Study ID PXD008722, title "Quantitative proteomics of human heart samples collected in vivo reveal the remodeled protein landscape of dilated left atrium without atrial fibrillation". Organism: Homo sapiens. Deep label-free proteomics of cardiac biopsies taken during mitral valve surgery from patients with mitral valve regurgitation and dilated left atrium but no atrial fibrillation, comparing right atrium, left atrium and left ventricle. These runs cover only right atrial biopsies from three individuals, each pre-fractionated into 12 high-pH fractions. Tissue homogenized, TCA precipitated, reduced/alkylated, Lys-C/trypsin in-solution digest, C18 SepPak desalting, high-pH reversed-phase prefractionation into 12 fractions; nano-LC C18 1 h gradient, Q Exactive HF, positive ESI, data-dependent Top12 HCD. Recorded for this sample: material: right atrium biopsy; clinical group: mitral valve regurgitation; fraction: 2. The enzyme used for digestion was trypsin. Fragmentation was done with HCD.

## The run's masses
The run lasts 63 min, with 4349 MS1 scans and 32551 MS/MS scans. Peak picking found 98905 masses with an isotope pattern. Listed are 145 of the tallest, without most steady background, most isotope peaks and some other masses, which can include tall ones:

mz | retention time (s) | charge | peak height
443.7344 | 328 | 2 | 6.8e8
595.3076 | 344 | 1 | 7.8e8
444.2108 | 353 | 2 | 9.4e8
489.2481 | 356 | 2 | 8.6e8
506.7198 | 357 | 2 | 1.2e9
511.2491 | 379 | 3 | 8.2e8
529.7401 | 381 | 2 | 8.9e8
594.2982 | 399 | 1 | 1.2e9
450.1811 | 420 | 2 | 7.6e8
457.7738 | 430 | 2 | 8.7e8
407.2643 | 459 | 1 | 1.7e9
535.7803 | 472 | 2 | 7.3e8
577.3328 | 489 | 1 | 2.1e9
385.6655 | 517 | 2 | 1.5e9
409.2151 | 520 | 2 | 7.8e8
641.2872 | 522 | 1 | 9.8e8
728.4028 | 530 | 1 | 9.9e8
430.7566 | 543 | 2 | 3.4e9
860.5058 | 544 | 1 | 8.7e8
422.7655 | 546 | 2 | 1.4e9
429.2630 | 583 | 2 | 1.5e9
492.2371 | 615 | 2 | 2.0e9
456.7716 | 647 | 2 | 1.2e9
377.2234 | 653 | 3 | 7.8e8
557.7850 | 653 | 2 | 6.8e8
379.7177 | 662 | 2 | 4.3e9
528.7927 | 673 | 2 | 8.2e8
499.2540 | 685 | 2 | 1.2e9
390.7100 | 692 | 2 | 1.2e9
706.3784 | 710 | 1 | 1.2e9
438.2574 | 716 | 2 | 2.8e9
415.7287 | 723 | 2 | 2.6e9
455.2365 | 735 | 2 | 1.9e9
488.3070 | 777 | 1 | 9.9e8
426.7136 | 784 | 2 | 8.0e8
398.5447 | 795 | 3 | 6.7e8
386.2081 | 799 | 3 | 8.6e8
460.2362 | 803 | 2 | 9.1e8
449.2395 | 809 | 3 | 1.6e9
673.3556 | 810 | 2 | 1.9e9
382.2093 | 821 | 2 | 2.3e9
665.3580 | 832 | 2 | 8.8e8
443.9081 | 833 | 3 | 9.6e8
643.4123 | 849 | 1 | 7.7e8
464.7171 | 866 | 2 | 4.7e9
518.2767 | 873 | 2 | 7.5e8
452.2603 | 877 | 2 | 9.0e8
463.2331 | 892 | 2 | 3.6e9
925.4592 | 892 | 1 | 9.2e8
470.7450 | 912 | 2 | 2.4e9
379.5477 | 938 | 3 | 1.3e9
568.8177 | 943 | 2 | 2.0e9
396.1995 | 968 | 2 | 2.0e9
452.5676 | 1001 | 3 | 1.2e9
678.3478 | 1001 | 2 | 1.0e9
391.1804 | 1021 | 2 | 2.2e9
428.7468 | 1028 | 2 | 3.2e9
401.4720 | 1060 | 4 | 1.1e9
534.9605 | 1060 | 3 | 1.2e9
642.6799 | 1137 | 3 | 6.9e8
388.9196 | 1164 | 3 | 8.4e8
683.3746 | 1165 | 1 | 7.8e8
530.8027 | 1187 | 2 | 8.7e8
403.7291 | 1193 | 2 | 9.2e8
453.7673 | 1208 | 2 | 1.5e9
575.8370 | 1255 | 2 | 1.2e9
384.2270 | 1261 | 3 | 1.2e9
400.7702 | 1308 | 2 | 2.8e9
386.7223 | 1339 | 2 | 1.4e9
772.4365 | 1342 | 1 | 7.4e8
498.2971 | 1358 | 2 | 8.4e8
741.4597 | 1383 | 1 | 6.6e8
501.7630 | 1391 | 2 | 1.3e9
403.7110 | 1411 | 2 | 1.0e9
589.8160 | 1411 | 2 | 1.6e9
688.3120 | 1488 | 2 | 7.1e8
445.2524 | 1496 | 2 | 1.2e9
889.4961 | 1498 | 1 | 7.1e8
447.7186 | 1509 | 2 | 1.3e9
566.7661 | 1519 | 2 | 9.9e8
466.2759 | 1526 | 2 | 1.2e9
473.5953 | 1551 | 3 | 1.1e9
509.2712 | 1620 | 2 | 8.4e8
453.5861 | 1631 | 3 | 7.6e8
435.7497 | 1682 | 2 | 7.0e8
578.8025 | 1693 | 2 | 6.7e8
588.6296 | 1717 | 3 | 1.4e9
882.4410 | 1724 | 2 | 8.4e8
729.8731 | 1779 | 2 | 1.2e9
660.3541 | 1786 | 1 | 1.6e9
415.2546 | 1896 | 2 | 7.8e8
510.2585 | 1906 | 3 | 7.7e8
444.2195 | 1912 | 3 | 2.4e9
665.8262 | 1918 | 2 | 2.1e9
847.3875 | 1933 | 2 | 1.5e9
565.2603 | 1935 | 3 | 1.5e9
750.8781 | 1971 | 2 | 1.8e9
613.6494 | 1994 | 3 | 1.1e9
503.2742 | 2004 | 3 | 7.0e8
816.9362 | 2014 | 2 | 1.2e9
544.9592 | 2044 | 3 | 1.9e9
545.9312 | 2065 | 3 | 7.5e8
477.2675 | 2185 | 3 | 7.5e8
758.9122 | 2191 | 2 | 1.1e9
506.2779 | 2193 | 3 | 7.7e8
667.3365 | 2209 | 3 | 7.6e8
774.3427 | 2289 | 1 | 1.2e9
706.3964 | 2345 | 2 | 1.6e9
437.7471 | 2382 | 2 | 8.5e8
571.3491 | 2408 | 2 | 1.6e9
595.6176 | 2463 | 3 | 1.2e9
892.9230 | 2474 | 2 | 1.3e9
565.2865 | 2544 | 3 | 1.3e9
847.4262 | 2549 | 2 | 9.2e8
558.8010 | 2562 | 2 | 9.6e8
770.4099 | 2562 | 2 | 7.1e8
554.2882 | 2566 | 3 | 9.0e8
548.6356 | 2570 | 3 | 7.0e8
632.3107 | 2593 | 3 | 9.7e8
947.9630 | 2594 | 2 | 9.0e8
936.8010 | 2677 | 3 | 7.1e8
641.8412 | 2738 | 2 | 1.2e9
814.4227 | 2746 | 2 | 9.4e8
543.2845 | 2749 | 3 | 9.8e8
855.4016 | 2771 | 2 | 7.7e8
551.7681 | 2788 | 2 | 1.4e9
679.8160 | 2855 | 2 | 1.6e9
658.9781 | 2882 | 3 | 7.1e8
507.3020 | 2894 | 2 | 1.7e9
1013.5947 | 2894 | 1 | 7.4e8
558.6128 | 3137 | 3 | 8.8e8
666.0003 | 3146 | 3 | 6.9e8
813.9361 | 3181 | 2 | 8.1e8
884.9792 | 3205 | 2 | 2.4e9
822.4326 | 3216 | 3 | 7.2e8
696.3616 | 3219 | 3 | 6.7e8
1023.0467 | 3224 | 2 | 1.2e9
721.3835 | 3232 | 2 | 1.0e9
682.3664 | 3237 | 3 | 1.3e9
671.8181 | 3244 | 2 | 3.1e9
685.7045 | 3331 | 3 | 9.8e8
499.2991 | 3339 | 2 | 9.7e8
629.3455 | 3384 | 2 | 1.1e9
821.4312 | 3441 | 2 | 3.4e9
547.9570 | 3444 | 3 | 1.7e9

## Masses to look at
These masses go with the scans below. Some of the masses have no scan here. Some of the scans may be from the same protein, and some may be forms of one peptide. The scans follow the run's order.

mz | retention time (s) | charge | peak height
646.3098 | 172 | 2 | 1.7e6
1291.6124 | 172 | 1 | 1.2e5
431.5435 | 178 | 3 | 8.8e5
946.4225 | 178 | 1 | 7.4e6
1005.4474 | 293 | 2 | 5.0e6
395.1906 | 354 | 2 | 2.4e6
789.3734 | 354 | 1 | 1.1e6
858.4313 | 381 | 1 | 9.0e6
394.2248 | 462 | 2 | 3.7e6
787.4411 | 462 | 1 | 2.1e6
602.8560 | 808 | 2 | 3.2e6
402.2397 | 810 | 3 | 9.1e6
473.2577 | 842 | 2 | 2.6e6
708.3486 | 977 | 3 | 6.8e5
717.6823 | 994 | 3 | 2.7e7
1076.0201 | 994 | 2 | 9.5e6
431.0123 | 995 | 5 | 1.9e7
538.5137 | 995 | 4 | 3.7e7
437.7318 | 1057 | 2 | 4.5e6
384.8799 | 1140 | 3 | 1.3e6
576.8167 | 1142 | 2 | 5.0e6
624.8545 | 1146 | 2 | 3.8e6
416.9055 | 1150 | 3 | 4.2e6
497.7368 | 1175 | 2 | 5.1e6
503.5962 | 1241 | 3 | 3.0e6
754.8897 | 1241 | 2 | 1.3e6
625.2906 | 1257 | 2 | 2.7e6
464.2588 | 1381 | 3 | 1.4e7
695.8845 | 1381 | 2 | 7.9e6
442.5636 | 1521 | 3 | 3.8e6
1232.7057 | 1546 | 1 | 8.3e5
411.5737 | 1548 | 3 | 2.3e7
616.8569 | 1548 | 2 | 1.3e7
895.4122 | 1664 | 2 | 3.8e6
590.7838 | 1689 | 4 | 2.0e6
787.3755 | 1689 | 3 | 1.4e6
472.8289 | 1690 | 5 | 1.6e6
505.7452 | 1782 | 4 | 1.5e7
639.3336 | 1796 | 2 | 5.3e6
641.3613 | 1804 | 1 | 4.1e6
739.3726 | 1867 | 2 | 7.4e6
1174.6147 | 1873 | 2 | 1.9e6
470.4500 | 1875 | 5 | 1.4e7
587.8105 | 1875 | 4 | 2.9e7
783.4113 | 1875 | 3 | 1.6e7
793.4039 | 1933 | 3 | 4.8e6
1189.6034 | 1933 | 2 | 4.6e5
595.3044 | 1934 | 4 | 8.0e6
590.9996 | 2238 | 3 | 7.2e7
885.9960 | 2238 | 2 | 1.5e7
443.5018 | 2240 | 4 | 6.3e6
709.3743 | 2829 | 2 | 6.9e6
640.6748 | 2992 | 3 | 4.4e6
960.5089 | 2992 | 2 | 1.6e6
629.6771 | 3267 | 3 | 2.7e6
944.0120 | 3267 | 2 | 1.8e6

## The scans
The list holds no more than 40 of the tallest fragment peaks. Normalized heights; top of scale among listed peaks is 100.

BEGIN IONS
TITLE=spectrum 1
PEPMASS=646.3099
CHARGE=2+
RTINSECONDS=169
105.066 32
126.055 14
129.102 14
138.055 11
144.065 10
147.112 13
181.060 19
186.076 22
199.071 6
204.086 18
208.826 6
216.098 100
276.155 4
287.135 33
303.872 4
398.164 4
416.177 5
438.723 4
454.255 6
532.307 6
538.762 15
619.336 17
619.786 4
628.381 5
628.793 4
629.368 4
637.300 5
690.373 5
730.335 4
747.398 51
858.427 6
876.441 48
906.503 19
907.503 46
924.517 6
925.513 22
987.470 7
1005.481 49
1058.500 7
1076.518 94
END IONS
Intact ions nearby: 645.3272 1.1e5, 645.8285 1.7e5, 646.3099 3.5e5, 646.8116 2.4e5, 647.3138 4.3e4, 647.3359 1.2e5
Fragment matches: 129.102 [y1-H2O]; 147.112 [y1]; 199.071 [b2-NH3]; 216.098 [b2]; 276.155 [y2]; 287.135 [b3]; 398.164 [b4-H2O]; 416.177 [b4]; 438.723 [y9^2]; 532.307 [y5]; 538.762 [y11^2]; 619.336 [y6]; 637.300 [p-H2O^2]; 690.373 [y7]; 747.398 [y8]; 858.427 [y9-H2O]; 876.441 [y9]; 987.470 [y10-H2O]; 1005.481 [y10]; 1058.500 [y11-H2O]; 1076.518 [y11]
First choice: SQAEEGASGKAEK, probability 99%
Protein: Dual specificity calcium/calmodulin-dependent 3',5'-cyclic nucleotide phosphodiesterase 1C (PDE1C, Q14123)

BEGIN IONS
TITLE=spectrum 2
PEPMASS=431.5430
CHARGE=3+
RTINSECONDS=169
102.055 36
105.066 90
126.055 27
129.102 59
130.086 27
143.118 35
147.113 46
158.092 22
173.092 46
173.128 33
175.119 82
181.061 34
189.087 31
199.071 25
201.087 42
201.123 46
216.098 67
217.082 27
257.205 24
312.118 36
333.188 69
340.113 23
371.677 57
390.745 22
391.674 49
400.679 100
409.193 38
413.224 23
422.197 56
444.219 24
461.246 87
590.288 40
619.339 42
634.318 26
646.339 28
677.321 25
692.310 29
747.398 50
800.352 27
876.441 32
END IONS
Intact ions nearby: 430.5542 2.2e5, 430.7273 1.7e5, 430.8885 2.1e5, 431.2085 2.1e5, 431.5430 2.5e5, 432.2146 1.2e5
Fragment matches: 102.055 [imm. E]; 129.102 [y1-H2O]; 130.086 [y1-NH3]; 147.113 [y1]; 199.071 [b2-NH3]; 216.098 [b2]; 619.339 [y6]; 747.398 [y8]; 876.441 [y9]
First choice: SQAEEGASGKAEK via the M+1 peak, probability 90%
Protein: Dual specificity calcium/calmodulin-dependent 3',5'-cyclic nucleotide phosphodiesterase 1C (PDE1C, Q14123)

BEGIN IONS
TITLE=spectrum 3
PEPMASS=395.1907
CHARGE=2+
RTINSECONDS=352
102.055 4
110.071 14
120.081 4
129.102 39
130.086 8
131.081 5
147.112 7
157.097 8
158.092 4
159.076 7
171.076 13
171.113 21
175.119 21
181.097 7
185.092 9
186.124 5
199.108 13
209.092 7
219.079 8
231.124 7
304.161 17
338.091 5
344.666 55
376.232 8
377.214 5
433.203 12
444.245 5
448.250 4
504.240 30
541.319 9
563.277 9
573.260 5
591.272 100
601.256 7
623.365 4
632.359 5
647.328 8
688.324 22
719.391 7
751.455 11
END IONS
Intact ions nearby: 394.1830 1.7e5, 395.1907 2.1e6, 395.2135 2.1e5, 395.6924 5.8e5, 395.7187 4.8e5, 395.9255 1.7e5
Fragment matches: 102.055 [imm. E]; 131.081 [int SA-CO]; 157.097 [int PS-CO]; 158.092 [y1-NH3]; 159.076 [int SA]; 171.113 [a2]; 175.119 [y1]; 181.097 [b2-H2O]; 185.092 [int PS]; 199.108 [b2]; 304.161 [y2]; 344.666 [y6^2]; 433.203 [y3]; 504.240 [y4]; 573.260 [y5-H2O]; 591.272 [y5]; 688.324 [y6]
First choice: TPSAEER, probability 98%
Protein: DDB1- and CUL4-associated factor 6 (DCAF6, Q58WW2)

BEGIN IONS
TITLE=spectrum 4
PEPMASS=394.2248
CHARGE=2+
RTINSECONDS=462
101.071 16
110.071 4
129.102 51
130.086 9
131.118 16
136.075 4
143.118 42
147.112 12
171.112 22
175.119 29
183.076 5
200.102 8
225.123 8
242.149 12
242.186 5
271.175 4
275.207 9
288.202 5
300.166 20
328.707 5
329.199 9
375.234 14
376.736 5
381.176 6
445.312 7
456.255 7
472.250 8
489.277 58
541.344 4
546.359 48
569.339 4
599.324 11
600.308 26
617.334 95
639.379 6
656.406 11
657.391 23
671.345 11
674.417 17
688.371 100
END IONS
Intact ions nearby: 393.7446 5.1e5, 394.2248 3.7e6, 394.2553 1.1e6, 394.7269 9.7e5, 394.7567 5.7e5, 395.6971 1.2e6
Fragment matches: 101.071 [imm. Q]; 143.118 [a2]; 171.112 [b2]; 175.119 [y1]; 200.102 [int AQ]; 271.175 [a3]; 288.202 [y2]; 300.166 [y5-H2O^2]; 375.234 [y3]; 472.250 [y4-NH3]; 489.277 [y4]; 599.324 [y5-H2O]; 600.308 [y5-NH3]; 617.334 [y5]; 671.345 [y6-NH3]; 688.371 [y6]
First choice: VAQNSIR, probability 99%
Protein: Iron-sulfur clusters transporter ABCB7, mitochondrial (ABCB7, O75027)

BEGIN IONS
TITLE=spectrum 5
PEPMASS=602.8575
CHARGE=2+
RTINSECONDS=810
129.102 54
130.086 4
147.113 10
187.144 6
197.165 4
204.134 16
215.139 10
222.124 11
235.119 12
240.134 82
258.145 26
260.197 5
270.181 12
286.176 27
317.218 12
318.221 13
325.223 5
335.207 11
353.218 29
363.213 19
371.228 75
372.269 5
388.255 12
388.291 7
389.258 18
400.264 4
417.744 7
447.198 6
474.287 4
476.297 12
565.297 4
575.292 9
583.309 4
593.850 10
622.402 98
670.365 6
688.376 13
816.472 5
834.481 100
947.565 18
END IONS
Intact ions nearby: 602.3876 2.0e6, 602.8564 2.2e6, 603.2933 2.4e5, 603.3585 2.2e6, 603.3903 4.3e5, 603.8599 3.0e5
Fragment matches: 129.102 [y1-H2O]; 130.086 [y1-NH3]; 147.113 [y1]; 235.119 [int PH]; 240.134 [b2-H2O]; 258.145 [b2]; 260.197 [y2]; 353.218 [b3-H2O]; 363.213 [int PHK]; 371.228 [b3]; 388.291 [y3]; 417.744 [y7^2]; 447.198 [int PDPH]; 474.287 [y8^2]; 476.297 [int PHKL]; 565.297 [b5-H2O]; 575.292 [int PDPHK]; 583.309 [b5]; 593.850 [p-H2O^2]; 622.402 [y5]; 688.376 [int PDPHKL]; 816.472 [y7-H2O]; 834.481 [y7]; 947.565 [y8]
First choice: EKIPDPHKLK, probability 99%
Protein: Oxaloacetate tautomerase FAHD1, mitochondrial (FAHD1, Q6P587)

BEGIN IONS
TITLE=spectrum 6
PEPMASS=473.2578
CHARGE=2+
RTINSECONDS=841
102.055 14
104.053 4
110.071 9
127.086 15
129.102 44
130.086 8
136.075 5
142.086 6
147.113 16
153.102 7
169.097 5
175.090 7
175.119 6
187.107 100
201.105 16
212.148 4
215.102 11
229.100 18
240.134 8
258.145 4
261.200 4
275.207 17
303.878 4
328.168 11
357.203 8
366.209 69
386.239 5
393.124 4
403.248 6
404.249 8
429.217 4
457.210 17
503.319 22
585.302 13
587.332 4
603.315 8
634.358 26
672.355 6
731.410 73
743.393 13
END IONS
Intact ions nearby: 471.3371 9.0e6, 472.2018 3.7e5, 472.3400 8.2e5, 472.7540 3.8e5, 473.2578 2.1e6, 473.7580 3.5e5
Fragment matches: 102.055 [imm. E]; 104.053 [imm. M]; 129.102 [y1-H2O]; 130.086 [y1-NH3]; 147.113 [y1]; 187.107 [a2]; 201.105 [int PM-CO]; 215.102 [b2]; 229.100 [int PM]; 240.134 [int EK-H2O]; 258.145 [int EK]; 275.207 [y2]; 328.168 [int VPM]; 357.203 [y6-H2O^2]; 366.209 [y6^2]; 386.239 [y3-H2O]; 404.249 [y3]; 457.210 [int PMVE]; 503.319 [y4]; 585.302 [int PMVEK]; 634.358 [y5]; 731.410 [y6]
First choice: DVPMVEKK, probability 99%
Protein: AP-3 complex subunit delta-1 (AP3D1, O14617)

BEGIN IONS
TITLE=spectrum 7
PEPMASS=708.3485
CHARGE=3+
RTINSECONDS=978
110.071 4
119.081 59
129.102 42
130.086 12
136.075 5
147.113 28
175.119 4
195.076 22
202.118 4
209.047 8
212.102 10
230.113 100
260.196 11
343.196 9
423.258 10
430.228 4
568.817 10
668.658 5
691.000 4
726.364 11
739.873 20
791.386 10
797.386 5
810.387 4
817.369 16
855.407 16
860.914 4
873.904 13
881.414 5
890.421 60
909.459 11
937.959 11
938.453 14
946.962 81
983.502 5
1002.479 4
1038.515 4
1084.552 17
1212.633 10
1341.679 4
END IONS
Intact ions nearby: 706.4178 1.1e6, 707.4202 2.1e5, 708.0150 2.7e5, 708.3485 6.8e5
Fragment matches: no ion series assigned
First choice: no peptide assigned

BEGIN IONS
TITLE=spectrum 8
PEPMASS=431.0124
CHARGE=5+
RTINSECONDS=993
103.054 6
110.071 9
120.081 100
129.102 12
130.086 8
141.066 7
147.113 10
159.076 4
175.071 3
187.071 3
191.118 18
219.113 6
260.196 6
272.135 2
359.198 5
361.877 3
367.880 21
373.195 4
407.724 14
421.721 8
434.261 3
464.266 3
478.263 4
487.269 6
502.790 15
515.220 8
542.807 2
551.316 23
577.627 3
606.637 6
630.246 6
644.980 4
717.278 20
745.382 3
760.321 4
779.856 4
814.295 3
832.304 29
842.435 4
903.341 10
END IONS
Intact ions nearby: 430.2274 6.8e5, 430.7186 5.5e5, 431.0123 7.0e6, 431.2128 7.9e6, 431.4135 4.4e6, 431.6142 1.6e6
Fragment matches: 110.071 [imm. H]; 120.081 [imm. F]; 129.102 [y1-H2O]; 130.086 [y1-NH3]; 147.113 [y1]; 159.076 [int AD-CO]; 187.071 [int AD]; 191.118 [a2]; 219.113 [b2]; 260.196 [y2]; 272.135 [int DR]; 367.880 [y9^3]; 434.261 [y7^2]; 502.790 [y8^2]; 515.220 [int DQDR]; 542.807 [y9-NH3^2]; 551.316 [y9^2]; 577.627 [y14^3]; 606.637 [y15^3]; 644.980 [y16^3]
First choice: FADSDQDRDPHRLNSHLK, probability 90%
Protein: Caveolin-2 (CAV2, P51636)

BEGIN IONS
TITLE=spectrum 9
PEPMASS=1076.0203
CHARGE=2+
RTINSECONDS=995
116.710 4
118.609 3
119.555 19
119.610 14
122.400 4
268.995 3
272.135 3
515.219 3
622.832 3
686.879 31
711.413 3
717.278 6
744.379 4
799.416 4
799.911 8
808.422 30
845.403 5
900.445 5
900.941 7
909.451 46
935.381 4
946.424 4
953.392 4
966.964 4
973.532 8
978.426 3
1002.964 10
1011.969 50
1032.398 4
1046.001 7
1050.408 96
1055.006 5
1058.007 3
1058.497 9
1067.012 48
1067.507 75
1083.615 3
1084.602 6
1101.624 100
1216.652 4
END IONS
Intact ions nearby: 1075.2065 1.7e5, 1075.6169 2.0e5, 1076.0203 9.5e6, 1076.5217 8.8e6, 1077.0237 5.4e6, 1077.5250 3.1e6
Fragment matches: 272.135 [int DR]; 515.219 [int DQDR]; 686.879 [y11^2]; 711.413 [y6]; 799.416 [y13-H2O^2]; 799.911 [y13-NH3^2]; 808.422 [y13^2]; 900.445 [y15-H2O^2]; 900.941 [y15-NH3^2]; 909.451 [y15^2]; 935.381 [b8]; 946.424 [b16^2]; 966.964 [y16^2]; 1002.964 [b17^2]; 1032.398 [b9-H2O]; 1050.408 [b9]; 1067.012 [p-H2O^2]; 1067.507 [p-NH3^2]; 1083.615 [y9-H2O]; 1084.602 [y9-NH3]; 1101.624 [y9]; 1216.652 [y10]
First choice: FADSDQDRDPHRLNSHLK, probability 99%
Protein: Caveolin-2 (CAV2, P51636)

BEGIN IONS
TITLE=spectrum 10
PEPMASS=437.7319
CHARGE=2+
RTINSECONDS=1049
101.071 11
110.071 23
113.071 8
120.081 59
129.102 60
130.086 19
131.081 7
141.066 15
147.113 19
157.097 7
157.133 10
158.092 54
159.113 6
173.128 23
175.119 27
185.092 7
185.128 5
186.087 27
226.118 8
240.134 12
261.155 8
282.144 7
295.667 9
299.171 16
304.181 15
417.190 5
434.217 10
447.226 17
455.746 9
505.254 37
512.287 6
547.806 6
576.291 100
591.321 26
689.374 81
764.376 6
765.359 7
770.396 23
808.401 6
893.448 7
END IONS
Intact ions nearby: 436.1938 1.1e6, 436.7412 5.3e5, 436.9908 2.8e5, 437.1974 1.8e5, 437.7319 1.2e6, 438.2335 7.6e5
Fragment matches: 157.133 [int AL-CO]; 158.092 [a2]; 175.119 [y1]; 185.128 [int AL]; 186.087 [b2]; 282.144 [b3-NH3]; 299.171 [b3]; 417.190 [y3-NH3]; 434.217 [y3]; 505.254 [y4]; 576.291 [y5]; 689.374 [y6]
First choice: NALAAC(cam)VR, probability 99%
Protein: Dihydroxyacetone phosphate acyltransferase (GNPAT, O15228)

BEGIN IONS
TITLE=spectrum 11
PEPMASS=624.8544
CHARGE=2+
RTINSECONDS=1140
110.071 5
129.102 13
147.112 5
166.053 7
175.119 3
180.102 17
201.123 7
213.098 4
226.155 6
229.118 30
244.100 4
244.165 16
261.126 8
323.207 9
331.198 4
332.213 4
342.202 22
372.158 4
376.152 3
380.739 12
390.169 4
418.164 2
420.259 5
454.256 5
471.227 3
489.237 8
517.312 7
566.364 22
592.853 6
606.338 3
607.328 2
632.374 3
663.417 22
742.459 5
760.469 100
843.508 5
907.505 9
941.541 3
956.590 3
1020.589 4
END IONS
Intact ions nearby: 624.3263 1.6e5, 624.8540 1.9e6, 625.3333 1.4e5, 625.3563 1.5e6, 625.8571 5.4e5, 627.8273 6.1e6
Fragment matches: 129.102 [y1-H2O]; 147.112 [y1]; 201.123 [a2]; 226.155 [y2-H2O]; 229.118 [b2]; 244.165 [y2]; 261.126 [int IM(ox)]; 323.207 [int PPK]; 332.213 [y6^2]; 342.202 [b3]; 372.158 [int EIM(ox)-H2O]; 380.739 [y7^2]; 390.169 [int EIM(ox)]; 420.259 [int PPPK]; 454.256 [y8^2]; 471.227 [b4-H2O]; 489.237 [b4]; 517.312 [int PPPPK]; 566.364 [y5]; 592.853 [p-CH4SO^2]; 663.417 [y6]; 760.469 [y7]; 843.508 [y8-CH4SO]; 907.505 [y8]; 941.541 [b9-CH4SO]; 956.590 [y9-CH4SO]; 1020.589 [y9]
First choice: VEIM(ox)PPPPKPK, probability 99%
Protein: Lipoamide acyltransferase component of branched-chain alpha-keto acid dehydrogenase complex, mitochondrial (DBT, P11182)

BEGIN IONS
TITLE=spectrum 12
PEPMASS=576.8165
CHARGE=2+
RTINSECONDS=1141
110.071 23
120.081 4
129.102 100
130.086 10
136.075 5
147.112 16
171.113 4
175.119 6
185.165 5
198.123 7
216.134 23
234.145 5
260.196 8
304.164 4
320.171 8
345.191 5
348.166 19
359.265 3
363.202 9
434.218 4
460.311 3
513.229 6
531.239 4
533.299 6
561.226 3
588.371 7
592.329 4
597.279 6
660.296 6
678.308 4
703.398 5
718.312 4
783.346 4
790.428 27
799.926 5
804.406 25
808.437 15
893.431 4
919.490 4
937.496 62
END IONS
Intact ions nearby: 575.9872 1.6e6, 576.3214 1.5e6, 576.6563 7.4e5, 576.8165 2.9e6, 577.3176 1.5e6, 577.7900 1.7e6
Fragment matches: 120.081 [imm. F]; 129.102 [y1-H2O]; 130.086 [y1-NH3]; 147.112 [y1]; 198.123 [b2-H2O]; 216.134 [b2]; 260.196 [y2]; 345.191 [b3-H2O]; 359.265 [y3]; 363.202 [b3]; 460.311 [y4]; 533.299 [y9^2]; 588.371 [y5]; 703.398 [y6]; 790.428 [y7]; 893.431 [b8]; 919.490 [y8-H2O]; 937.496 [y8]
First choice: SKFSDQTVIK, probability 99%
Protein: GTPase IMAP family member 8 (GIMAP8, Q8ND71)

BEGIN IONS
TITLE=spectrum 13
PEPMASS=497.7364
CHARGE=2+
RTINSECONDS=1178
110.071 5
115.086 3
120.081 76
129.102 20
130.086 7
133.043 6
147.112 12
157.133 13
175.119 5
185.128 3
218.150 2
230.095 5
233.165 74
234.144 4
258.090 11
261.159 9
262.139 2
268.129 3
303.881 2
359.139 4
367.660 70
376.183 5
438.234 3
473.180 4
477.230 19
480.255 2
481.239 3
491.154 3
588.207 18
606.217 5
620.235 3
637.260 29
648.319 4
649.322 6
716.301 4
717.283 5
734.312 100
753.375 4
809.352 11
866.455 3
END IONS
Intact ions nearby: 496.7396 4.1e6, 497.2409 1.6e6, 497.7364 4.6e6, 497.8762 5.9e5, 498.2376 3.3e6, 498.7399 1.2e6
Fragment matches: 120.081 [imm. F]; 129.102 [y1-H2O]; 130.086 [y1-NH3]; 133.043 [imm. C(cam)]; 147.112 [y1]; 230.095 [int PC(cam)-CO]; 233.165 [a2]; 258.090 [int PC(cam)]; 261.159 [b2]; 262.139 [y2]; 359.139 [int PC(cam)T]; 367.660 [y6^2]; 376.183 [y3]; 473.180 [int PC(cam)TN]; 477.230 [y4]; 491.154 [int C(cam)TND]; 588.207 [int PC(cam)TND]; 620.235 [y5-NH3]; 637.260 [y5]; 716.301 [b6-NH3]; 717.283 [y6-NH3]; 734.312 [y6]
First choice: FLPC(cam)TNDK, probability 99%
Protein: DDB1- and CUL4-associated factor 6 (DCAF6, Q58WW2)

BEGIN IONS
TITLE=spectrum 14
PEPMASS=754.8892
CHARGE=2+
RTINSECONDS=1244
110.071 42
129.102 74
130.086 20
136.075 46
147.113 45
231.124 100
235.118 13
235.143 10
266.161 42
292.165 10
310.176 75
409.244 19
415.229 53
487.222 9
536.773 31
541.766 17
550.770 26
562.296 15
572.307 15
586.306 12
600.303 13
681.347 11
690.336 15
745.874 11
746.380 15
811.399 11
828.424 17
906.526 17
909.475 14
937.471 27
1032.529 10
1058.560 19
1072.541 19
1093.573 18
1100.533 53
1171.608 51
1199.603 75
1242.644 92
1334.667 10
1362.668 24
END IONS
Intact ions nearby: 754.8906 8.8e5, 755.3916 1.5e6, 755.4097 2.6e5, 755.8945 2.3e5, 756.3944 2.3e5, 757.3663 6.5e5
Fragment matches: 129.102 [y1-H2O]; 130.086 [y1-NH3]; 136.075 [imm. Y]; 147.113 [y1]; 292.165 [y2-H2O]; 310.176 [y2]; 409.244 [y3]; 541.766 [b9-H2O^2]; 550.770 [b9^2]; 572.307 [y4]; 600.303 [b10^2]; 746.380 [p-NH3^2]; 909.475 [a8]; 937.471 [b8]; 1072.541 [a9]; 1100.533 [b9]; 1171.608 [a10]; 1199.603 [b10]; 1334.667 [a11]; 1362.668 [b11]
First choice: SRKESYSVYVYK, probability 90%
Protein: Histone H2B type 1-D (H2BC5, P58876) (or a close relative)

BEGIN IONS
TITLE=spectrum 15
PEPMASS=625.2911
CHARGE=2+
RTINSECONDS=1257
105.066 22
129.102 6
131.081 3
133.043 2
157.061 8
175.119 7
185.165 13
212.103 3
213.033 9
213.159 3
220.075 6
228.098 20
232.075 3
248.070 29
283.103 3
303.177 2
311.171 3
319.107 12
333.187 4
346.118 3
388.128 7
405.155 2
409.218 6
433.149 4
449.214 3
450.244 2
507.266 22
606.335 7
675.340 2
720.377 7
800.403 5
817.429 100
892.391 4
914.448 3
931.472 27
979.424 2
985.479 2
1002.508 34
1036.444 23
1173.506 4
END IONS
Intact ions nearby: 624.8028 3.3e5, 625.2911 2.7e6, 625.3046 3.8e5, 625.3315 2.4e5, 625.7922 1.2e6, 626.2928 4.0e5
Fragment matches: 133.043 [imm. C(cam)]; 175.119 [y1]; 212.103 [int NP]; 220.075 [a2]; 232.075 [int C(cam)A]; 248.070 [b2]; 303.177 [y2]; 311.171 [int PNV]; 319.107 [b3]; 346.118 [int C(cam)AN]; 405.155 [a4]; 409.218 [y7^2]; 433.149 [b4]; 450.244 [y3]; 507.266 [y4]; 606.335 [y5]; 720.377 [y6]; 800.403 [y7-NH3]; 817.429 [y7]; 914.448 [y8-NH3]; 931.472 [y8]; 985.479 [y9-NH3]; 1002.508 [y9]
First choice: SC(cam)ANPNVGFQR, probability 99%
Protein: Dual specificity protein phosphatase 22 (DUSP22, Q9NRW4)

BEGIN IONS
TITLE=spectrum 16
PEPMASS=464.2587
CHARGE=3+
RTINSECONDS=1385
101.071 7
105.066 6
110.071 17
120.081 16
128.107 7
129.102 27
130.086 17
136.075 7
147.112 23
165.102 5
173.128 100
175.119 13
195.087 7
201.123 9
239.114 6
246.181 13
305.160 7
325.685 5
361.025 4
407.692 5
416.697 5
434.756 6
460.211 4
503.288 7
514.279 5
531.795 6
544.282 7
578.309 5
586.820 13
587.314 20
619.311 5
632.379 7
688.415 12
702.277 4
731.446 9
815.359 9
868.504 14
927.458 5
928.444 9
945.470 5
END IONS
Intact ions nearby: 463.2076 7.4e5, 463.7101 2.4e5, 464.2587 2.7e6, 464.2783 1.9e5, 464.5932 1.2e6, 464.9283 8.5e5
Fragment matches: 101.071 [imm. Q]; 110.071 [imm. H]; 129.102 [y1-H2O]; 130.086 [y1-NH3]; 147.112 [y1]; 173.128 [a2]; 195.087 [int GH]; 201.123 [b2]; 246.181 [y2]; 434.756 [y7^2]; 460.211 [b8^2]; 503.288 [y8^2]; 531.795 [y9^2]; 587.314 [y10-NH3^2]; 632.379 [y5]; 731.446 [y6]; 868.504 [y7]
First choice: SIQGHHVC(cam)LLVK, probability 99%
Protein: AP-3 complex subunit delta-1 (AP3D1, O14617)

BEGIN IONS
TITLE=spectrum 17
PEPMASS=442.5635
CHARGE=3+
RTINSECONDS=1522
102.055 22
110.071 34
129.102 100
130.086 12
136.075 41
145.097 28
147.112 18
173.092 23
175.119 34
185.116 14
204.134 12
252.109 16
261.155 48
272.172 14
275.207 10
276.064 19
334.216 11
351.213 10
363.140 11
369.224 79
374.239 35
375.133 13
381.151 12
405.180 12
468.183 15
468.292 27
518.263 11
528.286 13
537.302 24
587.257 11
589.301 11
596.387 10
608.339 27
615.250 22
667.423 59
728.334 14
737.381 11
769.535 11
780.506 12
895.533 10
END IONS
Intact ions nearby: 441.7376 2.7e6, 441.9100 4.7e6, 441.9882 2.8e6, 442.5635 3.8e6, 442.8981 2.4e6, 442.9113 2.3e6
Fragment matches: 102.055 [imm. E]; 129.102 [y1-H2O]; 130.086 [y1-NH3]; 136.075 [imm. Y]; 147.112 [y1]; 204.134 [y2]; 261.155 [y3]; 374.239 [y4]; 405.180 [b3]; 518.263 [b4]; 537.302 [y5]; 589.301 [b5]; 608.339 [y6]; 737.381 [y7]
First choice: M(ox)KEIAEAYLGGK, probability 99%
Protein: Heat shock-related 70 kDa protein 2 (HSPA2, P54652)
Further peaks fit a co-eluting peptide: DSAHGFLKVPPR (3+), giving 175.119 [y1]; 272.172 [y2]; 369.224 [y3]; 468.183 [b5]; 468.292 [y4]; 596.387 [y5]; 615.250 [b6]; 728.334 [b7]

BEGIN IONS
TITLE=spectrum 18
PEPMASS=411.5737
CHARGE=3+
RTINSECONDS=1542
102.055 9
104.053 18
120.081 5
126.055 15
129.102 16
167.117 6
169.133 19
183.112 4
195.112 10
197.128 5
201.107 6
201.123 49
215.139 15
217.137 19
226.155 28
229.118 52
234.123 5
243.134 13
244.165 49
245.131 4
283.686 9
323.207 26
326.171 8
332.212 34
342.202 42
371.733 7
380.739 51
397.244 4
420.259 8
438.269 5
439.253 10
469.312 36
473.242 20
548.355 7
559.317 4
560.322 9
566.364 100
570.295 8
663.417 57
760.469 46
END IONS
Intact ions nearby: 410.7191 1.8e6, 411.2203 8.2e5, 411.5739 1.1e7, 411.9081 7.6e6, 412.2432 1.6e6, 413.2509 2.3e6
Compared with scan 11, this peptide measures about 15.99 Da lighter. Shared peaks include that scan's b2, b3, y2, y5, y6, y6^2, y7 and y7^2. Moved by the same mass: scan 11's b4 to 473.242.
Fragment matches: 102.055 [imm. E]; 104.053 [imm. M]; 129.102 [y1-H2O]; 167.117 [int PP-CO]; 195.112 [int PP]; 201.123 [a2]; 215.139 [int EI-CO]; 217.137 [int IM-CO]; 226.155 [y2-H2O]; 229.118 [b2]; 243.134 [int EI]; 244.165 [y2]; 245.131 [int IM]; 283.686 [y5^2]; 323.207 [int PPK]; 332.212 [y6^2]; 342.202 [b3]; 380.739 [y7^2]; 420.259 [int PPPK]; 469.312 [y4]; 473.242 [b4]; 566.364 [y5]; 570.295 [b5]; 663.417 [y6]; 760.469 [y7]
First choice: VEIMPPPPKPK, probability 99%
Protein: Lipoamide acyltransferase component of branched-chain alpha-keto acid dehydrogenase complex, mitochondrial (DBT, P11182)

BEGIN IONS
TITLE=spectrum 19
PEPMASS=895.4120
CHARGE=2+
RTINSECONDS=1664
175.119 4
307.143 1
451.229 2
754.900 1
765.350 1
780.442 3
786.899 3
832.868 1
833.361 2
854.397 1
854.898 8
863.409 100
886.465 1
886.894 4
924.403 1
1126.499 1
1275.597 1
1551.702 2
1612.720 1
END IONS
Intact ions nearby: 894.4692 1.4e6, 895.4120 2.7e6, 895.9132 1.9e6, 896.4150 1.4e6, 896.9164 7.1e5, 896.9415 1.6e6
Fragment matches: 175.119 [y1]; 451.229 [y3]; 765.350 [y6]; 863.409 [p-CH4SO^2]; 886.894 [p-NH3^2]; 1275.597 [b12-CH4SO]; 1551.702 [b14-CH4SO]
First choice: RM(ox)VSSYVGENAEFER, probability 60%
Protein: Succinyl-CoA:3-ketoacid coenzyme A transferase 1, mitochondrial (OXCT1, P55809), if the peptide is right

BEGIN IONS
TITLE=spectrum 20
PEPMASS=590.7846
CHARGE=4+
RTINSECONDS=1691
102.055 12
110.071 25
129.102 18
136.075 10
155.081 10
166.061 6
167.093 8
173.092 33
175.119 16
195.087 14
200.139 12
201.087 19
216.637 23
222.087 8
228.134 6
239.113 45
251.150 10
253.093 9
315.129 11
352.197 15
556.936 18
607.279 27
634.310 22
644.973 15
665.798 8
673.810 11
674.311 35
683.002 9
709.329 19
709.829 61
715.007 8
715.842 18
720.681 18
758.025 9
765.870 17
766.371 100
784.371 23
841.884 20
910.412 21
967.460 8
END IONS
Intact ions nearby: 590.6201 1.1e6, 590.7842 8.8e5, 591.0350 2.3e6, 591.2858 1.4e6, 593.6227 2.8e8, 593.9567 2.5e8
Fragment matches: 102.055 [imm. E]; 110.071 [imm. H]; 136.075 [imm. Y]; 173.092 [a2]; 175.119 [y1]; 201.087 [b2]; 216.637 [y3^2]; 315.129 [b3]; 607.279 [y14^3]; 634.310 [y10^2]; 644.973 [y15^3]; 715.842 [y11^2]; 720.681 [y17^3]; 784.371 [y12^2]; 841.884 [y13^2]; 910.412 [y14^2]
First choice: AENLLHDHYGGKEYWDTRR, probability 99%
Protein: GDP-fucose protein O-fucosyltransferase 2 (POFUT2, Q9Y2G5)

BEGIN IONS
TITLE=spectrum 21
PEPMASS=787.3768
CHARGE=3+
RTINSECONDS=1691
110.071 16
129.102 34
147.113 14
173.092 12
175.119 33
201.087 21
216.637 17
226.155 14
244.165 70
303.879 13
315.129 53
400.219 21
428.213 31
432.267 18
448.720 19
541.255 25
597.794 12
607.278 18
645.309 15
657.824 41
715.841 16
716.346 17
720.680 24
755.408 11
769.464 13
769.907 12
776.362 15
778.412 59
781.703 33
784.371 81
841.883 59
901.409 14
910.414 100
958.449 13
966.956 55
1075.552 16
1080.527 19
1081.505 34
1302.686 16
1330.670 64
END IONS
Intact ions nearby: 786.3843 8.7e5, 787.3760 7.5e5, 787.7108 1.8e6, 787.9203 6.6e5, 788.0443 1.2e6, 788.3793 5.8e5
Same neutral mass as scan 20, at another charge and at about the same time. The peaks in common include scan 20's b3, y1, y3^2, y11^2, y12^2, y13^2, y14^2 and y17^3.
Fragment matches: 110.071 [imm. H]; 173.092 [a2]; 175.119 [y1]; 201.087 [b2]; 216.637 [y3^2]; 315.129 [b3]; 400.219 [a4]; 428.213 [b4]; 432.267 [y3]; 448.720 [y6^2]; 715.841 [y11^2]; 716.346 [y5-NH3]; 720.680 [y17^3]; 776.362 [b7-NH3]; 781.703 [p-NH3^3]; 784.371 [y12^2]; 841.883 [y13^2]; 901.409 [y14-H2O^2]; 910.414 [y14^2]; 958.449 [y15-NH3^2]; 966.956 [y15^2]; 1080.527 [y17^2]
First choice: AENLLHDHYGGKEYWDTRR, probability 99%
Protein: GDP-fucose protein O-fucosyltransferase 2 (POFUT2, Q9Y2G5)

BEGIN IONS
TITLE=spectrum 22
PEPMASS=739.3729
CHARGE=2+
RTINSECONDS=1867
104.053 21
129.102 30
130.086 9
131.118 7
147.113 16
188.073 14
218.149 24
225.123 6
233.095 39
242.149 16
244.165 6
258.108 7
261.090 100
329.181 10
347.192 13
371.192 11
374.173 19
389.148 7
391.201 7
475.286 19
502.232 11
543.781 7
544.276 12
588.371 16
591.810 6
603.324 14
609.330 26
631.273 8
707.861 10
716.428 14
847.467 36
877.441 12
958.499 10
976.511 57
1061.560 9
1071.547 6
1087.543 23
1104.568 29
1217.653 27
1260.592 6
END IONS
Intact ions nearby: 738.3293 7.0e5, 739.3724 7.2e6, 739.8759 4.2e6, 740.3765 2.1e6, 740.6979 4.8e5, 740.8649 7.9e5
Fragment matches: 104.053 [imm. M]; 129.102 [y1-H2O]; 130.086 [y1-NH3]; 147.113 [y1]; 218.149 [y2]; 233.095 [a2]; 242.149 [int LQ]; 258.108 [int QE]; 261.090 [b2]; 329.181 [y3-H2O]; 347.192 [y3]; 371.192 [int ELQ]; 374.173 [b3]; 389.148 [int QEM]; 475.286 [y4]; 502.232 [b4]; 543.781 [y9-H2O^2]; 544.276 [y9-NH3^2]; 588.371 [y5]; 609.330 [y10^2]; 631.273 [b5]; 716.428 [y6]; 847.467 [y7]; 958.499 [y8-H2O]; 976.511 [y8]; 1087.543 [y9-NH3]; 1104.568 [y9]; 1217.653 [y10]; 1260.592 [b10]
First choice: MELQEMQLKEAK, probability 50% / MEIQEMQLKEAK, probability 50%
I/L variants: identical fragment masses.
Protein: Tropomyosin beta chain (TPM2, P07951) (or a close relative)

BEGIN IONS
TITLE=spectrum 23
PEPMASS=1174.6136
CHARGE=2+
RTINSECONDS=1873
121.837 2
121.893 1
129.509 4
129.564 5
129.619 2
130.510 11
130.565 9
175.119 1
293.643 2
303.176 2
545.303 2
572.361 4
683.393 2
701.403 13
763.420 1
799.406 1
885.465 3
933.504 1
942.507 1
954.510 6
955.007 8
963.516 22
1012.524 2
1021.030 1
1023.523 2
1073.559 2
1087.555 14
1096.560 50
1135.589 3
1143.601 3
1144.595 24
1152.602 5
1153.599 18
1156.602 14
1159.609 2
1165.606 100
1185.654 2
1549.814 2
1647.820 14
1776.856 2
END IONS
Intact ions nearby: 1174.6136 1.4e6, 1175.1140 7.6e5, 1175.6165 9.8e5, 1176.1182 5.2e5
Fragment matches: 175.119 [y1]; 303.176 [y2]; 572.361 [y4]; 683.393 [y5-H2O]; 701.403 [y5]; 763.420 [b7]; 799.406 [y6-NH3]; 954.510 [y16-H2O^2]; 955.007 [y16-NH3^2]; 963.516 [y16^2]; 1012.524 [y17-NH3^2]; 1021.030 [y17^2]; 1023.523 [b18^2]; 1087.555 [b19^2]; 1165.606 [p-H2O^2]; 1185.654 [b11]; 1647.820 [b15]; 1776.856 [b16]
First choice: AHVDALRTHLAPYSDELRQR, probability 90%
Protein: Apolipoprotein A-I (APOA1, P02647)

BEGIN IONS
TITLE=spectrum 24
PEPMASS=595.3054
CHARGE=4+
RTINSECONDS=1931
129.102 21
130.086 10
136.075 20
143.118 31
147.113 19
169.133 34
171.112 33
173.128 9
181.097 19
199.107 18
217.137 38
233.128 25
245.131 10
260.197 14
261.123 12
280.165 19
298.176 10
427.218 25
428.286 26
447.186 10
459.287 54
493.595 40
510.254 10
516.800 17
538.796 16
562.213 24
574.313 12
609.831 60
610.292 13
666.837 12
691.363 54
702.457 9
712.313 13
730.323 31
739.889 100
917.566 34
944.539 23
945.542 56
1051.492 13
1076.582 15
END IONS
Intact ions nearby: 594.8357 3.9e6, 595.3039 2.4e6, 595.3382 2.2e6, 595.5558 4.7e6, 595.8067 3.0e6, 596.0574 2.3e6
Fragment matches: 129.102 [y1-H2O]; 130.086 [y1-NH3]; 136.075 [imm. Y]; 143.118 [a2]; 147.113 [y1]; 171.112 [b2]; 181.097 [int PT-H2O]; 199.107 [int PT]; 233.128 [int PY-CO]; 260.197 [y2]; 261.123 [int PY]; 280.165 [int PTV-H2O]; 298.176 [int PTV]; 427.218 [int PTVE]; 428.286 [y4]; 447.186 [int DPYA]; 459.287 [y8^2]; 493.595 [y13^3]; 516.800 [y9^2]; 562.213 [int PYADD]; 574.313 [y10^2]; 609.831 [y11^2]; 691.363 [y12^2]; 739.889 [y13^2]; 917.566 [y8]; 1051.492 [b20-NH3^2]
First choice: VAPTVETSDPYADDPVRHPALK, probability 90%
Protein: Sulfite oxidase, mitochondrial (SUOX, P51687)

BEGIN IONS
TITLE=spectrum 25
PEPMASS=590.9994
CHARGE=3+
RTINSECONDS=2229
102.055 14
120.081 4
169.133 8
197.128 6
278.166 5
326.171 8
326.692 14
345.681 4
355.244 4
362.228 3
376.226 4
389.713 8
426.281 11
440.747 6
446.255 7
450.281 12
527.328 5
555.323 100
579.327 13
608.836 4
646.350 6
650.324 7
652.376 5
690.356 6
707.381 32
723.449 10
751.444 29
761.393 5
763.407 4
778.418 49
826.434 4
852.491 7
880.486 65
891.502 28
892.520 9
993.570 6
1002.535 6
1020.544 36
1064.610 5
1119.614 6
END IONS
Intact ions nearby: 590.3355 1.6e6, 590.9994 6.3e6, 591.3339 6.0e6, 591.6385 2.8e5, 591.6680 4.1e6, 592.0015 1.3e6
Fragment matches: 102.055 [imm. E]; 120.081 [b2-NH3^2]; 169.133 [int PV-CO]; 197.128 [int PV]; 278.166 [b5^2]; 326.171 [int EPV]; 326.692 [b6^2]; 345.681 [y5-NH3^2]; 355.244 [b3]; 376.226 [b7^2]; 389.713 [y6^2]; 426.281 [b4]; 440.747 [b8^2]; 446.255 [y7^2]; 450.281 [y3]; 527.328 [a5]; 555.323 [b5]; 579.327 [y4]; 608.836 [y10^2]; 652.376 [b6]; 690.356 [y5-NH3]; 707.381 [y5]; 723.449 [a7]; 751.444 [b7]; 761.393 [y6-NH3]; 778.418 [y6]; 852.491 [a8]; 880.486 [b8]; 891.502 [y7]; 993.570 [b9]; 1002.535 [y8-H2O]; 1020.544 [y8]; 1064.610 [b10]; 1119.614 [y9]
First choice: RVVAEPVELAQEFRK, probability 99%
Protein: NADH dehydrogenase [ubiquinone] iron-sulfur protein 3, mitochondrial (NDUFS3, O75489)

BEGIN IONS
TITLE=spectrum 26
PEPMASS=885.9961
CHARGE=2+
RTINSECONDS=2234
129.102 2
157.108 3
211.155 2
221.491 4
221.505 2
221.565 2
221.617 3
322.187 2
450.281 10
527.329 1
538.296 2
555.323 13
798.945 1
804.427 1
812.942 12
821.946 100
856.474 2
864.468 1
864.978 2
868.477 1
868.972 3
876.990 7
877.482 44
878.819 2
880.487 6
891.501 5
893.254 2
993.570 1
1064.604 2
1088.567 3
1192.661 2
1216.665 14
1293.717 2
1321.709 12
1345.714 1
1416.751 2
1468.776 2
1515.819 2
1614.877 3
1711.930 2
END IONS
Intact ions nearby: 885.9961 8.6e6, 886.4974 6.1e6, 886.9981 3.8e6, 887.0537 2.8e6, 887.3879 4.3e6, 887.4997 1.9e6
Same neutral mass as scan 25, in a different charge state and at about the same time. Shared peaks include that scan's b5, b8, b9, b10, y3 and y7.
Fragment matches: 129.102 [y1-H2O]; 450.281 [y3]; 527.329 [a5]; 538.296 [b5-NH3]; 555.323 [b5]; 798.945 [y14-H2O^2]; 804.427 [b14-NH3^2]; 812.942 [b14^2]; 876.990 [p-H2O^2]; 877.482 [p-NH3^2]; 880.487 [b8]; 891.501 [y7]; 993.570 [b9]; 1064.604 [b10]; 1192.661 [b11]; 1216.665 [y10]; 1293.717 [a12]; 1321.709 [b12]; 1345.714 [y11]; 1416.751 [y12]; 1468.776 [b13]; 1515.819 [y13]; 1614.877 [y14]
First choice: RVVAEPVELAQEFRK, probability 99%
Protein: NADH dehydrogenase [ubiquinone] iron-sulfur protein 3, mitochondrial (NDUFS3, O75489)

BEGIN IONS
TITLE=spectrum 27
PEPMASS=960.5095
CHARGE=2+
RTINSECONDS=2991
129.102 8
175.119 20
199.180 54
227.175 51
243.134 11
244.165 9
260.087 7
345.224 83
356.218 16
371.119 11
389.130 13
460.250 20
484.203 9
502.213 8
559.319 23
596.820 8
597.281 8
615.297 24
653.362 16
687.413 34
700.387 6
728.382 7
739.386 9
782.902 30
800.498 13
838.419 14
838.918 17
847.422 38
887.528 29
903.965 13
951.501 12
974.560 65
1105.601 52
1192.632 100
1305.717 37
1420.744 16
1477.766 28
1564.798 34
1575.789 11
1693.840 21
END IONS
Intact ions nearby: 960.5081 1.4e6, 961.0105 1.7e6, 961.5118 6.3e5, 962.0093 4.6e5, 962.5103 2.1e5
Fragment matches: 175.119 [y1]; 199.180 [a2]; 227.175 [b2]; 243.134 [int LE]; 260.087 [int SGD]; 345.224 [y3]; 356.218 [b3]; 389.130 [int ESGD]; 460.250 [y4]; 559.319 [y5]; 596.820 [y11^2]; 597.281 [b6-H2O]; 615.297 [b6]; 653.362 [y12^2]; 687.413 [y6]; 700.387 [a7]; 728.382 [b7]; 739.386 [y14^2]; 782.902 [y15^2]; 800.498 [y7]; 838.419 [y16-H2O^2]; 838.918 [y16-H2O^2 M+1]; 847.422 [y16^2]; 887.528 [y8]; 903.965 [y17^2]; 951.501 [p-H2O^2]; 974.560 [y9]; 1105.601 [y10]; 1192.632 [y11]; 1305.717 [y12]; 1420.744 [y13]; 1477.766 [y14]; 1564.798 [y15]; 1575.789 [b15]; 1693.840 [y16]
First choice: LLESGDLSMSSIKVDGIR, probability 99%
Protein: AP-3 complex subunit delta-1 (AP3D1, O14617)

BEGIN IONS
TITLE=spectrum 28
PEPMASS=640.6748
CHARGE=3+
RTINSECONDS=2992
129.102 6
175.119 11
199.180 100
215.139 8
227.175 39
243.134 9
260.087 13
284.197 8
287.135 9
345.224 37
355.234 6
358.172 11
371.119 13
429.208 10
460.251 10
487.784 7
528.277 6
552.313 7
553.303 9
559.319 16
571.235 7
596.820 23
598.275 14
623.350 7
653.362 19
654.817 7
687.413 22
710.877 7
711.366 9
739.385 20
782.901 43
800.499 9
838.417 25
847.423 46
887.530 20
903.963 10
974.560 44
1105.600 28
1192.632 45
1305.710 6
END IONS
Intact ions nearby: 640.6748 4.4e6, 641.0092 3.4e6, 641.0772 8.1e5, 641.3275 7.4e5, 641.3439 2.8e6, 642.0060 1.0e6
The same neutral mass as scan 27, in a different charge state and at about the same time. Shared peaks include scan 27's y11, y11^2, y12, y12^2, y14^2, y15^2, y16^2 and y17^2.
Fragment matches: 175.119 [y1]; 199.180 [a2]; 215.139 [int LE-CO]; 227.175 [b2]; 243.134 [int LE]; 260.087 [int SGD]; 345.224 [y3]; 460.251 [y4]; 487.784 [y9^2]; 553.303 [y10^2]; 559.319 [y5]; 596.820 [y11^2]; 653.362 [y12^2]; 687.413 [y6]; 710.877 [y13^2]; 739.385 [y14^2]; 782.901 [y15^2]; 800.499 [y7]; 838.417 [y16-H2O^2]; 847.423 [y16^2]; 887.530 [y8]; 903.963 [y17^2]; 974.560 [y9]; 1105.600 [y10]; 1192.632 [y11]; 1305.710 [y12]
First choice: LLESGDLSMSSIKVDGIR, probability 99%
Protein: AP-3 complex subunit delta-1 (AP3D1, O14617)

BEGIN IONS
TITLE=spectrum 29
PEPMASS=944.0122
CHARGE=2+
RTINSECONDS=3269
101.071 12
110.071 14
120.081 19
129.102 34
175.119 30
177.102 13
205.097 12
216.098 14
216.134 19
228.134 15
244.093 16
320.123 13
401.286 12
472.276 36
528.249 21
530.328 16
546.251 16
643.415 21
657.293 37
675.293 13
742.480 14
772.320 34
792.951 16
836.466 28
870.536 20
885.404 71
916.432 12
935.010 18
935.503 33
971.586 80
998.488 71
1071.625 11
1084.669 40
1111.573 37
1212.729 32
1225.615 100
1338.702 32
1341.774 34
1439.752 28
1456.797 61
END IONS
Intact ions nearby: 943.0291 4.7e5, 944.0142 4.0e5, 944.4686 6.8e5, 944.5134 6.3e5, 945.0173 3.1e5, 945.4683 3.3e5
Fragment matches: 101.071 [imm. Q]; 175.119 [y1]; 216.098 [b2]; 216.134 [int SK]; 228.134 [int QV]; 401.286 [y3]; 530.328 [y4]; 546.251 [b5]; 643.415 [y5]; 675.293 [b6]; 742.480 [y6]; 792.951 [y13^2]; 836.466 [y14^2]; 870.536 [y7]; 916.432 [b8]; 935.010 [p-H2O^2]; 935.503 [p-NH3^2]; 971.586 [y8]; 1084.669 [y9]; 1212.729 [y10]; 1341.774 [y11]; 1456.797 [y12]
First choice: TNSKDEQITQVLELLR, probability 99%
Protein: GTPase IMAP family member 8 (GIMAP8, Q8ND71)
Further peaks fit a co-eluting peptide: GFDQTINLILDESHER (2+), giving 205.097 [b2]; 320.123 [b3]; 528.249 [y4]; 657.293 [y5]; 772.320 [y6]; 885.404 [y7]; 998.488 [y8]; 1111.573 [y9]; 1225.615 [y10]; 1338.702 [y11]; 1439.752 [y12]

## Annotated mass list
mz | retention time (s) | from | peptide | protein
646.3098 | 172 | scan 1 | SQAEEGASGKAEK | PDE1C
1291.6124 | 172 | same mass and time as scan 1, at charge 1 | SQAEEGASGKAEK | PDE1C
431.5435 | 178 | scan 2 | SQAEEGASGKAEK via the M+1 peak | PDE1C
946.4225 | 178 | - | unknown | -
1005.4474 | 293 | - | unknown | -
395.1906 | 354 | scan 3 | TPSAEER | DCAF6
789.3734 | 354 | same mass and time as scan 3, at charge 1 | TPSAEER | DCAF6
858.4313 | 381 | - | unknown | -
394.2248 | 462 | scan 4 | VAQNSIR | ABCB7
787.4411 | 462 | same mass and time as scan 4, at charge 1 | VAQNSIR | ABCB7
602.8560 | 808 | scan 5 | EKIPDPHKLK | FAHD1
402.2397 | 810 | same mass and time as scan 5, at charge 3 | EKIPDPHKLK | FAHD1
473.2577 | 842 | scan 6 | DVPMVEKK | AP3D1
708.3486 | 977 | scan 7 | unknown | -
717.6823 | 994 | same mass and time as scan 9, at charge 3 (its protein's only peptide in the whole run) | FADSDQDRDPHRLNSHLK | CAV2 (rests on one peptide)
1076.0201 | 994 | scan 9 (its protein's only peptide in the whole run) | FADSDQDRDPHRLNSHLK | CAV2 (rests on one peptide)
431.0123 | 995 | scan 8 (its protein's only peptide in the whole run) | FADSDQDRDPHRLNSHLK | CAV2 (rests on one peptide)
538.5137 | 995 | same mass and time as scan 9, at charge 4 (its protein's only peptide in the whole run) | FADSDQDRDPHRLNSHLK | CAV2 (rests on one peptide)
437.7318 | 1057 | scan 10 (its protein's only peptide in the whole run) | NALAAC(cam)VR | GNPAT (rests on one peptide)
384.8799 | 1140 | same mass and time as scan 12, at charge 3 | SKFSDQTVIK | GIMAP8
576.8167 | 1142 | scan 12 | SKFSDQTVIK | GIMAP8
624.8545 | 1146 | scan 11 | VEIM(ox)PPPPKPK | DBT
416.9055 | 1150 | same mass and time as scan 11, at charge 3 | VEIM(ox)PPPPKPK | DBT
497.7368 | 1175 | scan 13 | FLPC(cam)TNDK | DCAF6
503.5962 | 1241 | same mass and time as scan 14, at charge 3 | SRKESYSVYVYK | H2BC5 (or a close relative)
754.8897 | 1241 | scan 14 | SRKESYSVYVYK | H2BC5 (or a close relative)
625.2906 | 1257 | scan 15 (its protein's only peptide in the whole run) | SC(cam)ANPNVGFQR | DUSP22 (rests on one peptide)
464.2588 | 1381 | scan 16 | SIQGHHVC(cam)LLVK | AP3D1
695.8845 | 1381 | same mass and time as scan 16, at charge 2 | SIQGHHVC(cam)LLVK | AP3D1
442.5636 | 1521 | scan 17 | M(ox)KEIAEAYLGGK | HSPA2
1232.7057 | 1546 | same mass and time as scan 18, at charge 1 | VEIMPPPPKPK | DBT
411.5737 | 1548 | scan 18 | VEIMPPPPKPK | DBT
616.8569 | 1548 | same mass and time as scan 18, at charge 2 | VEIMPPPPKPK | DBT
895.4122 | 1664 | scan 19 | RM(ox)VSSYVGENAEFER (uncertain) | OXCT1, if the peptide is right
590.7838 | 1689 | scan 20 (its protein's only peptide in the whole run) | AENLLHDHYGGKEYWDTRR | POFUT2 (rests on one peptide)
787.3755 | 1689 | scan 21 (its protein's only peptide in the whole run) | AENLLHDHYGGKEYWDTRR | POFUT2 (rests on one peptide)
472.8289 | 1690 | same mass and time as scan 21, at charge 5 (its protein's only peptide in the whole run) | AENLLHDHYGGKEYWDTRR | POFUT2 (rests on one peptide)
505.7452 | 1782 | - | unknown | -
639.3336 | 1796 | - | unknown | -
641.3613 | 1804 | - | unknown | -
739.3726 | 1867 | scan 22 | MELQEMQLKEAK (I or L uncertain) | TPM2 (or a close relative)
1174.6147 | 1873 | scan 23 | AHVDALRTHLAPYSDELRQR | APOA1
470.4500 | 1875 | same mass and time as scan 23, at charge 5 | AHVDALRTHLAPYSDELRQR | APOA1
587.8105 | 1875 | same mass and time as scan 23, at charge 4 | AHVDALRTHLAPYSDELRQR | APOA1
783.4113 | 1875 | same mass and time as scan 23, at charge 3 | AHVDALRTHLAPYSDELRQR | APOA1
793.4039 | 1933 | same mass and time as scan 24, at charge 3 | VAPTVETSDPYADDPVRHPALK | SUOX
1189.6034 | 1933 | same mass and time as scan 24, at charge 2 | VAPTVETSDPYADDPVRHPALK | SUOX
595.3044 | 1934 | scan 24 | VAPTVETSDPYADDPVRHPALK | SUOX
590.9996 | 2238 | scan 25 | RVVAEPVELAQEFRK | NDUFS3
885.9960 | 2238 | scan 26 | RVVAEPVELAQEFRK | NDUFS3
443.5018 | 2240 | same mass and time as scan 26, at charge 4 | RVVAEPVELAQEFRK | NDUFS3
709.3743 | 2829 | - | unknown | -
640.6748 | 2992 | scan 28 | LLESGDLSMSSIKVDGIR | AP3D1
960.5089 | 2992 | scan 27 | LLESGDLSMSSIKVDGIR | AP3D1
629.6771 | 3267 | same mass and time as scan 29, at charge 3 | TNSKDEQITQVLELLR | GIMAP8
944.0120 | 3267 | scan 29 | TNSKDEQITQVLELLR | GIMAP8

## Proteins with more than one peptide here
- Scans 3 and 13: 2 peptides of DDB1- and CUL4-associated factor 6 (DCAF6, Q58WW2). These scans cover residues 102-109 and 292-298 of its 860 residues.
- Scans 6, 16, 27 and 28: 3 peptides of AP-3 complex subunit delta-1 (AP3D1, O14617). These scans cover residues 833-840, 1061-1078 and 1110-1121 of its 1153 residues.
- Scans 12 and 29: 2 peptides of GTPase IMAP family member 8 (GIMAP8, Q8ND71). These scans cover residues 38-47 and 172-187 of its 665 residues.